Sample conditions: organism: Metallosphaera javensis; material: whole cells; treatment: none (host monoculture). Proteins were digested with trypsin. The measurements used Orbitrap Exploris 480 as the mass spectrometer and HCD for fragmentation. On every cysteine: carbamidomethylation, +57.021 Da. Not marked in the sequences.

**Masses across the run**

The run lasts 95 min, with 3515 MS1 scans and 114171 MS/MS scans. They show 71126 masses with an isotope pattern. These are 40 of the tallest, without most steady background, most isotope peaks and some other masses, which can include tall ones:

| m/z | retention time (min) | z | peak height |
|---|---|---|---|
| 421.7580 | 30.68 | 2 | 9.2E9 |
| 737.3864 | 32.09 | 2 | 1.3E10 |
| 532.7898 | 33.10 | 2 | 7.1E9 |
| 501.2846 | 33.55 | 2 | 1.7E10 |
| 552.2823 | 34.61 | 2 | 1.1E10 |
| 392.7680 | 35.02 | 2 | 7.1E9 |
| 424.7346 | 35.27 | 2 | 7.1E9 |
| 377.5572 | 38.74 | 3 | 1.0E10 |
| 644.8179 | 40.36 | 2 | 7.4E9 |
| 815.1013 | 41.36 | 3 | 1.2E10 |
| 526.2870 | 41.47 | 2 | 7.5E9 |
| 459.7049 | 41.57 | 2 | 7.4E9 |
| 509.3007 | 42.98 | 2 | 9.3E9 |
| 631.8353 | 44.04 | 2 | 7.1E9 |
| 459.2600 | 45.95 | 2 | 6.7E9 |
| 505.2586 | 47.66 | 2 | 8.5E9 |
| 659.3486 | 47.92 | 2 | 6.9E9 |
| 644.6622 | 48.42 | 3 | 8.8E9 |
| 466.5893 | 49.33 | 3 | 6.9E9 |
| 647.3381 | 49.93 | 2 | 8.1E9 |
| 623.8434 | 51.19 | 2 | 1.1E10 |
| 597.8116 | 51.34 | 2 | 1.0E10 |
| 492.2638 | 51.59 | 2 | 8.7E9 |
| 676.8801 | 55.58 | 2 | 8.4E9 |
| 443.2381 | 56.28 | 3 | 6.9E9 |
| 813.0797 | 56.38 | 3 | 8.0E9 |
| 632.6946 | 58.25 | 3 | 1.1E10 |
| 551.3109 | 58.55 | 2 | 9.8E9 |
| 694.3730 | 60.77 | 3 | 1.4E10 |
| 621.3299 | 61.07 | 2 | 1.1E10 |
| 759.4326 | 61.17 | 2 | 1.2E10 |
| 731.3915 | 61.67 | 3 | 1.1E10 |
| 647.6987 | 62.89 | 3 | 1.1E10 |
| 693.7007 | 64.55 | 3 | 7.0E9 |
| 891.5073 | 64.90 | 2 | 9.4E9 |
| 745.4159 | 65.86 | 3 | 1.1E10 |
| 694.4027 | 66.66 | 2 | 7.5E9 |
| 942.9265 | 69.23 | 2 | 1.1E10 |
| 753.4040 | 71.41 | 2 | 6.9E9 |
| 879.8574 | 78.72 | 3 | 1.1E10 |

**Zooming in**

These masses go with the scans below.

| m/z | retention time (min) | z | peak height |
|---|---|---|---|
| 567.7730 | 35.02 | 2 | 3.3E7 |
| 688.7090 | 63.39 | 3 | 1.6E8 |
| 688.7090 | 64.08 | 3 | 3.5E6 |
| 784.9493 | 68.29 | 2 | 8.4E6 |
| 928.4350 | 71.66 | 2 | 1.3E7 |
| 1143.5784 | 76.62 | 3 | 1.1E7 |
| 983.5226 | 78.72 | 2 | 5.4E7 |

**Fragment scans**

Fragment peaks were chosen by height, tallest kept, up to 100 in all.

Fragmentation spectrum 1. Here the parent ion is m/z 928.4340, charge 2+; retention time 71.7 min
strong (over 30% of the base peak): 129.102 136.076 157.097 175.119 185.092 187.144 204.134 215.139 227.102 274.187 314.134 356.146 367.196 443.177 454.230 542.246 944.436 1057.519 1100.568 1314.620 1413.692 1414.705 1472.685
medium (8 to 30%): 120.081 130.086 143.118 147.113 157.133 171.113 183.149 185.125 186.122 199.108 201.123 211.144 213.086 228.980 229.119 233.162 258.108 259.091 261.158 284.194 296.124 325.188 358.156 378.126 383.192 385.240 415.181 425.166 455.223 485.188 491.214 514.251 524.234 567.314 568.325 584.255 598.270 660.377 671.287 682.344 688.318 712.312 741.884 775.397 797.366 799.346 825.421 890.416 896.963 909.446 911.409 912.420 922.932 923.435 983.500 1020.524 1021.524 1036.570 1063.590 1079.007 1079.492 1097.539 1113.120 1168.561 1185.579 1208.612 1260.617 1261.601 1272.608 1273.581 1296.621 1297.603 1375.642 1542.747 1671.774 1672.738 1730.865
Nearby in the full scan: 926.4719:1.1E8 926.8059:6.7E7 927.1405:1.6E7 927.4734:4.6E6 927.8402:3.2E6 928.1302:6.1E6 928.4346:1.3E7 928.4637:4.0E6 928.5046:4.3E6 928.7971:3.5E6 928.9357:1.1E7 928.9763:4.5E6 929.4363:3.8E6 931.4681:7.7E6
Ions assigned: 147.11 is y1 +K; 204.13 is y2 +G; 367.20 is y3 +Y; 454.23 is y4 +S; 567.31 is y5 +I; 682.34 is y6 +D; 797.37 is y7 +D; 944.44 is y8 +F; 1057.52 is y9 +I; 1185.58 is y10 +Q; 1314.62 is y11 +E; 1413.69 is y12 +V; 1671.77 is y14 +EE; 185.09 is b2 +SP; 314.13 is b3 +E; 443.18 is b4 +E; 542.25 is b5 +V; 671.29 is b6 +E; 799.35 is b7 +Q; 129.10 is y1-18; 130.09 is y1-17; 186.12 is y2-18; 1168.56 is y10-17; 1296.62 is y11-18; 1297.60 is y11-17; 296.12 is b3-18; 425.17 is b4-18; 524.23 is b5-18; 157.10 is a2; 415.18 is a4; 514.25 is a5; 199.11 is int(PE-28); 201.12 is int(IS); 227.10 is int(PE); 229.12 is int(EV); 258.11 is int(EQ); 259.09 is int(EE); 261.16 is int(IF); 356.15 is int(PEE); 378.13 is int(FDD); 491.21 is int(IFDD); 584.26 is int(PEEVE); 712.31 is int(PEEVEQ); 120.08 is F immonium; 136.08 is Y immonium; 1414.71 is y12 iso1
Best match: SPEEVEQIFDDISYGK
Assignment confidence: 99%

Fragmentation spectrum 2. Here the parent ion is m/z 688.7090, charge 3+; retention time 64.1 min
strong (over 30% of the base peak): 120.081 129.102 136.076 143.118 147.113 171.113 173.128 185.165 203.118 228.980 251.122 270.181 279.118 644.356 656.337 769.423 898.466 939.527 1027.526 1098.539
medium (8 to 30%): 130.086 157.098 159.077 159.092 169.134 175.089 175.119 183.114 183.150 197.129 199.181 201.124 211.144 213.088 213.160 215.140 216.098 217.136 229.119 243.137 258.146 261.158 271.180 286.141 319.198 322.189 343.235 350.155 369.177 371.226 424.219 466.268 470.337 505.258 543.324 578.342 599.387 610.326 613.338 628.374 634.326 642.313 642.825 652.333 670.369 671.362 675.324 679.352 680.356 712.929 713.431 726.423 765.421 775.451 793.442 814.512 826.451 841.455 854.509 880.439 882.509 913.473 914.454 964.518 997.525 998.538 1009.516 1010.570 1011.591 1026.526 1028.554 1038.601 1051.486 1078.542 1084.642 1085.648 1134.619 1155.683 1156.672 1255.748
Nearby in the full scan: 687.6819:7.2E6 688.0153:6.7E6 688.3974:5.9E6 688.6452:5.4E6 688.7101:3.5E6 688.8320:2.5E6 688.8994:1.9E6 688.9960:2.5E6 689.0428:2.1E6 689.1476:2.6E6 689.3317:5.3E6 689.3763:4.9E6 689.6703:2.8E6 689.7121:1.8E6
Ions assigned: 147.11 is y1 +K; 319.20 is y3 +TA; 466.27 is y4 +F; 613.34 is y5 +F; 726.42 is y6 +L; 841.46 is y7 +D; 898.47 is y8 +G; 1026.53 is y9 +Q; 769.42 is y14^2+; 642.31 is b6; 1038.60 is b10; 129.10 is y1-18; 130.09 is y1-17; 201.12 is y2-17; 880.44 is y8-18; 1009.52 is y9-17; 505.26 is y9-17^2+; 286.14 is int(GDI); 120.08 is F immonium
Best match: VVDRGDIIGIQGDLFFTAK
Assignment confidence: 99%

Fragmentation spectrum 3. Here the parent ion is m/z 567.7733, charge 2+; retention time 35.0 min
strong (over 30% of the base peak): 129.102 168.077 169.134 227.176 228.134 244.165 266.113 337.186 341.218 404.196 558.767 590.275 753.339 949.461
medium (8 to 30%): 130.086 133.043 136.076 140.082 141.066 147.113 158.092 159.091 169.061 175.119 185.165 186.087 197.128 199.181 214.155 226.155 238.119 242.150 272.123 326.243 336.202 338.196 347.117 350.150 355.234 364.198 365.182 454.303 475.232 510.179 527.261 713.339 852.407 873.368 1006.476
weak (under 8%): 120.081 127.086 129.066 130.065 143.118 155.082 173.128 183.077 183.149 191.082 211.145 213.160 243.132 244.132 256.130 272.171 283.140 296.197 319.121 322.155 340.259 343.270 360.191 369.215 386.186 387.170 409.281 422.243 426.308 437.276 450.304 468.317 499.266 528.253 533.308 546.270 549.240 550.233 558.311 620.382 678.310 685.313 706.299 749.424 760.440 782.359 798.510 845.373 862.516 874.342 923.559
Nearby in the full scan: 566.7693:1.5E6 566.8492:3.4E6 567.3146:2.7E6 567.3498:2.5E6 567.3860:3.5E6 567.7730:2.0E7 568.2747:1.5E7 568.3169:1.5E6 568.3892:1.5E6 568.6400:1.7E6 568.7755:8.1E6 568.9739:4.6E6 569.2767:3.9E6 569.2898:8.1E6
Ions assigned: 147.11 is y1 +K; 244.17 is y2 +P; 404.20 is y3 +C; 590.28 is y4 +W; 753.34 is y5 +Y; 852.41 is y6 +V; 949.46 is y7 +P; 475.23 is y7^2+; 1006.48 is y8 +G; 186.09 is b2 +QG; 283.14 is b3 +P; 129.10 is y1-18; 130.09 is y1-17; 226.16 is y2-18; 386.19 is y3-18; 387.17 is y3-17; 168.08 is b2-18; 169.06 is b2-17; 266.11 is b3-17; 364.20 is b4-18; 365.18 is b4-17; 527.26 is b5-18; 713.34 is b6-18; 873.37 is b7-18; 158.09 is a2; 558.77 is precursor-18^2+; 127.09 is int(GP-28); 155.08 is int(GP); 169.13 is int(PV-28); 197.13 is int(PV); 319.12 is int(WC-28); 322.16 is int(YW-28); 347.12 is int(WC); 350.15 is int(YW); 360.19 is int(PVY); 510.18 is int(YWC); 546.27 is int(PVYW); 706.30 is int(PVYWC); 133.04 is C(cam) immonium; 136.08 is Y immonium; 159.09 is W immonium
Best match: QGPVYWCPK
Assignment confidence: 99%

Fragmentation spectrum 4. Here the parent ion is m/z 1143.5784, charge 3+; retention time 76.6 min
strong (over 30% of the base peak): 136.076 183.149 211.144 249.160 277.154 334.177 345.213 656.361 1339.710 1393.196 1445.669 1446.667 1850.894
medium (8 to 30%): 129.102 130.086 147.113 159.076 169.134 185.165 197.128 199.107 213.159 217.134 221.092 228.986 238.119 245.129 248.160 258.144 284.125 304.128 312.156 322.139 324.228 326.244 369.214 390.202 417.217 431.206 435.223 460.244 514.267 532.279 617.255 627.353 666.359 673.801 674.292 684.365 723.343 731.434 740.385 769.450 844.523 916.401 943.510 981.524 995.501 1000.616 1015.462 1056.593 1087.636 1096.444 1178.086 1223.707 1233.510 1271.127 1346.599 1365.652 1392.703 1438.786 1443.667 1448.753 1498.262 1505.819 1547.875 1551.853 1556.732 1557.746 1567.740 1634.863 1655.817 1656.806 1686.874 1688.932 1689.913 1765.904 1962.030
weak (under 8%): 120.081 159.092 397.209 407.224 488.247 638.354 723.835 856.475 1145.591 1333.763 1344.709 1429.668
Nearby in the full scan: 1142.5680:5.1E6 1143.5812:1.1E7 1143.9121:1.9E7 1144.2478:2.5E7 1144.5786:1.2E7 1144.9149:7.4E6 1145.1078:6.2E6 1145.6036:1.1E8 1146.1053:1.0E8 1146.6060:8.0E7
Ions assigned: 147.11 is y1 +K; 248.16 is y2 +T; 345.21 is y3 +P; 460.24 is y4 +D; 656.36 is y6 +PV; 769.45 is y7 +L; 856.48 is y8 +S; 943.51 is y9 +S; 1056.59 is y10 +I; 1339.71 is y13 +PAD; 1438.79 is y14 +V; 1551.85 is y15 +L; 1688.93 is y16 +H; 1392.70 is y24^2+; 277.15 is b2 +LY; 334.18 is b3 +G; 435.22 is b4 +T; 532.28 is b5 +P; 129.10 is y1-18; 130.09 is y1-17; 638.35 is y6-18; 417.22 is b4-18; 514.27 is b5-18; 627.35 is b6-18; 249.16 is a2; 159.08 is int(GT); 169.13 is int(VP-28); 183.15 is int(PL-28); 185.17 is int(LV-28); 197.13 is int(VP); 199.11 is int(TP); 211.14 is int(PL); 213.16 is int(LV); 217.13 is int(PF-28); 221.09 is int(YG); 245.13 is int(PF); 284.13 is int(PAD); 304.13 is int(YGT-18); 312.16 is int(PVD); 322.14 is int(YGT); 369.21 is int(GTPL); 397.21 is int(PADI); 431.21 is int(PFW); 120.08 is F immonium; 136.08 is Y immonium; 159.09 is W immonium
Best match: LYGTPLPFWYCDNLHLVPADISSLPVDPTK
Assignment confidence: 99%

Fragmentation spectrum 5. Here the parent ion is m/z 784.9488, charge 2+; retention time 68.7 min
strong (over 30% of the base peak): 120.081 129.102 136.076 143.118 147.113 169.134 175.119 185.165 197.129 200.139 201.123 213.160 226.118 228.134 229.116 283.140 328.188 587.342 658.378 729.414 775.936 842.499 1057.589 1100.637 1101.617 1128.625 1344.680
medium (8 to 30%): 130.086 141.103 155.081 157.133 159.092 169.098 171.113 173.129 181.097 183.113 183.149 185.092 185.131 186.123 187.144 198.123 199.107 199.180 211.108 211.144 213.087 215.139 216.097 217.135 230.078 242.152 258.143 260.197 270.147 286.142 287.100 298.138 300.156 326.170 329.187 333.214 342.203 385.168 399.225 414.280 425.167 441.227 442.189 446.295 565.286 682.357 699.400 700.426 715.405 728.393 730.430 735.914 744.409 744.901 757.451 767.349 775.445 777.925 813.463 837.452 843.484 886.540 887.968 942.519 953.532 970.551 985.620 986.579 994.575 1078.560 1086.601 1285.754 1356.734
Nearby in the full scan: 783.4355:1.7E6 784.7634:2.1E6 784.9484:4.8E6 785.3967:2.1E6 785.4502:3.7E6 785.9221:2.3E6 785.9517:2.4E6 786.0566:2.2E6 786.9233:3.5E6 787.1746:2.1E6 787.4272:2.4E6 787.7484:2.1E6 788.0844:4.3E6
Ions assigned: 147.11 is y1 +K; 333.21 is y3 +SV; 446.30 is y4 +L; 658.38 is y6 +PD; 729.41 is y7 +A; 842.50 is y8 +I; 970.55 is y9 +Q; 1057.59 is y10 +S; 1128.63 is y11 +A; 1356.73 is y13 +DL; 213.16 is b2 +VL; 328.19 is b3 +D; 129.10 is y1-18; 130.09 is y1-17; 953.53 is y9-17; 185.17 is a2; 775.94 is precursor-18^2+; 300.16 is int(DLA); 326.17 is int(PDL); 342.20 is int(LDL)
Best match: VLDLASQIAPDLSVK
Assignment confidence: 99%

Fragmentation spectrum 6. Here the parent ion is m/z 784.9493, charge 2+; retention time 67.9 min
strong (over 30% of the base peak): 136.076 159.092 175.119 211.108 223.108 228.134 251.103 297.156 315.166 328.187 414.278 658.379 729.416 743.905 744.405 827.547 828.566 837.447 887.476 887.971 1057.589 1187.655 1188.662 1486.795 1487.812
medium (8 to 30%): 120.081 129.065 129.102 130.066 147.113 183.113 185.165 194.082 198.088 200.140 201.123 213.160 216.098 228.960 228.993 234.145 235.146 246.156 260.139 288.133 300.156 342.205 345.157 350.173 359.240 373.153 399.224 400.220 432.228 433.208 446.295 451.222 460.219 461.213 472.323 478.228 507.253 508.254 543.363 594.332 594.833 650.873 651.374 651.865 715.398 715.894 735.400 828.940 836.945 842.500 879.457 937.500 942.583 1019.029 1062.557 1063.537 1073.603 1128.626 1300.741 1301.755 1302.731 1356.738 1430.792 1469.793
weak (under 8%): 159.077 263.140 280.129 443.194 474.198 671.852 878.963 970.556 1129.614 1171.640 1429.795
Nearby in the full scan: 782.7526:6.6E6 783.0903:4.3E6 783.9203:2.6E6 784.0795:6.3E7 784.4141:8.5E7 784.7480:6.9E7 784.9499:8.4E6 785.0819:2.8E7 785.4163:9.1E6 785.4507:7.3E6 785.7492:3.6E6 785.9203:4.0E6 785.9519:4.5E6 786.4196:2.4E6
Same precursor as scan 5. Shared peaks include scan 5's y4, y6, y7, y8, y9, y10, y11 and y13.
Ions assigned: 147.11 is y1 +K; 446.30 is y4 +LSV; 658.38 is y6 +PD; 729.42 is y7 +A; 842.50 is y8 +I; 970.56 is y9 +Q; 1057.59 is y10 +S; 1128.63 is y11 +A; 1356.74 is y13 +DL; 213.16 is b2 +VL; 328.19 is b3 +D; 129.10 is y1-18; 185.17 is a2
Best match: VLDLASQIAPDLSVK
Assignment confidence: 90%

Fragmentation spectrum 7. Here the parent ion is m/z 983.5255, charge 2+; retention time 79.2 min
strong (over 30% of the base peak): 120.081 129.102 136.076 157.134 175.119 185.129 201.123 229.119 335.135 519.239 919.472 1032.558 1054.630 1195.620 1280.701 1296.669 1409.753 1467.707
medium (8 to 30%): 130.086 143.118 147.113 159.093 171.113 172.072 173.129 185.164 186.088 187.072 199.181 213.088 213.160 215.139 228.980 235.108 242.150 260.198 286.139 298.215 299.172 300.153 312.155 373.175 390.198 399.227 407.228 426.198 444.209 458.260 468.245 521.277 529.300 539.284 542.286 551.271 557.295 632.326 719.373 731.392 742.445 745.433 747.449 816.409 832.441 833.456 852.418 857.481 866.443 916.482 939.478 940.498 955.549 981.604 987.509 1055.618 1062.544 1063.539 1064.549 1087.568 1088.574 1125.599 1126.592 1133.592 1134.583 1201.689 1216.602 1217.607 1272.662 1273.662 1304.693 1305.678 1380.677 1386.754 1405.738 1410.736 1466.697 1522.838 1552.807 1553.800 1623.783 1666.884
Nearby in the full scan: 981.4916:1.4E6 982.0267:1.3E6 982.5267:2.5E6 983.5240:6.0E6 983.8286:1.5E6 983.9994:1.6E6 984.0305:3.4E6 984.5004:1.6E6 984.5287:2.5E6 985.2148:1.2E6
Ions assigned: 147.11 is y1 +K; 390.20 is y4 +GGE; 519.24 is y5 +E; 632.33 is y6 +I; 731.39 is y7 +V; 832.44 is y8 +T; 919.47 is y9 +S; 1032.56 is y10 +L; 1195.62 is y11 +Y; 1296.67 is y12 +T; 1409.75 is y13 +L; 1522.84 is y14 +L; 185.13 is b2 +AL; 444.21 is b5 +SDG; 557.30 is b6 +L; 129.10 is y1-18; 130.09 is y1-17; 373.18 is y4-17; 426.20 is b5-18; 539.28 is b6-18; 916.48 is b9-18; 157.13 is a2; 529.30 is a6; 286.14 is int(DGL); 300.15 is int(IEG); 399.23 is int(DGLL); 136.08 is Y immonium
Best match: ALSDGLLTYLSTVIEGGEK
Assignment confidence: 98%

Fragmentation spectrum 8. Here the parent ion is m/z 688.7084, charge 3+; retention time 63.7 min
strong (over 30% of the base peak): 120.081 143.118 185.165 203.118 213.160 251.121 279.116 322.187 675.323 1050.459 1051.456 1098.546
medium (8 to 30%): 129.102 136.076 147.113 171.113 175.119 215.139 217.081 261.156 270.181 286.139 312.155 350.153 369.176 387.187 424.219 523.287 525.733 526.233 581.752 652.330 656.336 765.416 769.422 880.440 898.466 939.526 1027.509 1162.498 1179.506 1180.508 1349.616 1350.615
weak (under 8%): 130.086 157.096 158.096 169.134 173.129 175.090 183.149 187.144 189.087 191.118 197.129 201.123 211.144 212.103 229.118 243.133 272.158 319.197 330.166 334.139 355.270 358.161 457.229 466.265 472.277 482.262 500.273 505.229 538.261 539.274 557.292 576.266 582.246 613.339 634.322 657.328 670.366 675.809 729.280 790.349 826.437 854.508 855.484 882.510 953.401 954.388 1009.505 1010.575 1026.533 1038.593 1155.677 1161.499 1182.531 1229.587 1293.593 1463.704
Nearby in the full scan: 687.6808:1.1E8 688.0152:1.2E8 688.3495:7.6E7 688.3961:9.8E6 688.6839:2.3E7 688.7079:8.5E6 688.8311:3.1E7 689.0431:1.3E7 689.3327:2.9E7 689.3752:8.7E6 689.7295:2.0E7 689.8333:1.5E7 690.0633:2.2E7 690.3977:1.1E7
Same precursor as scan 2 and at about the same time. Shared peaks include that scan's b10, y1, y3, y4, y5, y8, y9 and y14^2+.
Ions assigned: 147.11 is y1 +K; 319.20 is y3 +TA; 466.27 is y4 +F; 613.34 is y5 +F; 898.47 is y8 +GDL; 1026.53 is y9 +Q; 769.42 is y14^2+; 1038.59 is b10; 129.10 is y1-18; 130.09 is y1-17; 201.12 is y2-17; 1009.51 is y9-17; 120.08 is F immonium
Best match: VVDRGDIIGIQGDLFFTAK
Assignment confidence: 90%
Likely co-fragmented peptide: LVGIDTLGIEPYDHTDFR (3+), giving 175.12 is y1; 213.16 is b2; 270.18 is b3; 322.19 is y2; 538.26 is y4; 675.32 is y5; 790.35 is y6; 1050.46 is y8; 1179.51 is y9; 1349.62 is y11

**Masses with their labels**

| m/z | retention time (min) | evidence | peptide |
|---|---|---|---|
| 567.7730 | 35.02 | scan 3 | QGPVYWCPK |
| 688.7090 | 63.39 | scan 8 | VVDRGDIIGIQGDLFFTAK |
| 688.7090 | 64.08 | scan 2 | VVDRGDIIGIQGDLFFTAK |
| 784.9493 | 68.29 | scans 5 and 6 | VLDLASQIAPDLSVK |
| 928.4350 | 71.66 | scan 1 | SPEEVEQIFDDISYGK |
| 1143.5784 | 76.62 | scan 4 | LYGTPLPFWYCDNLHLVPADISSLPVDPTK |
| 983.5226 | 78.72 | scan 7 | ALSDGLLTYLSTVIEGGEK |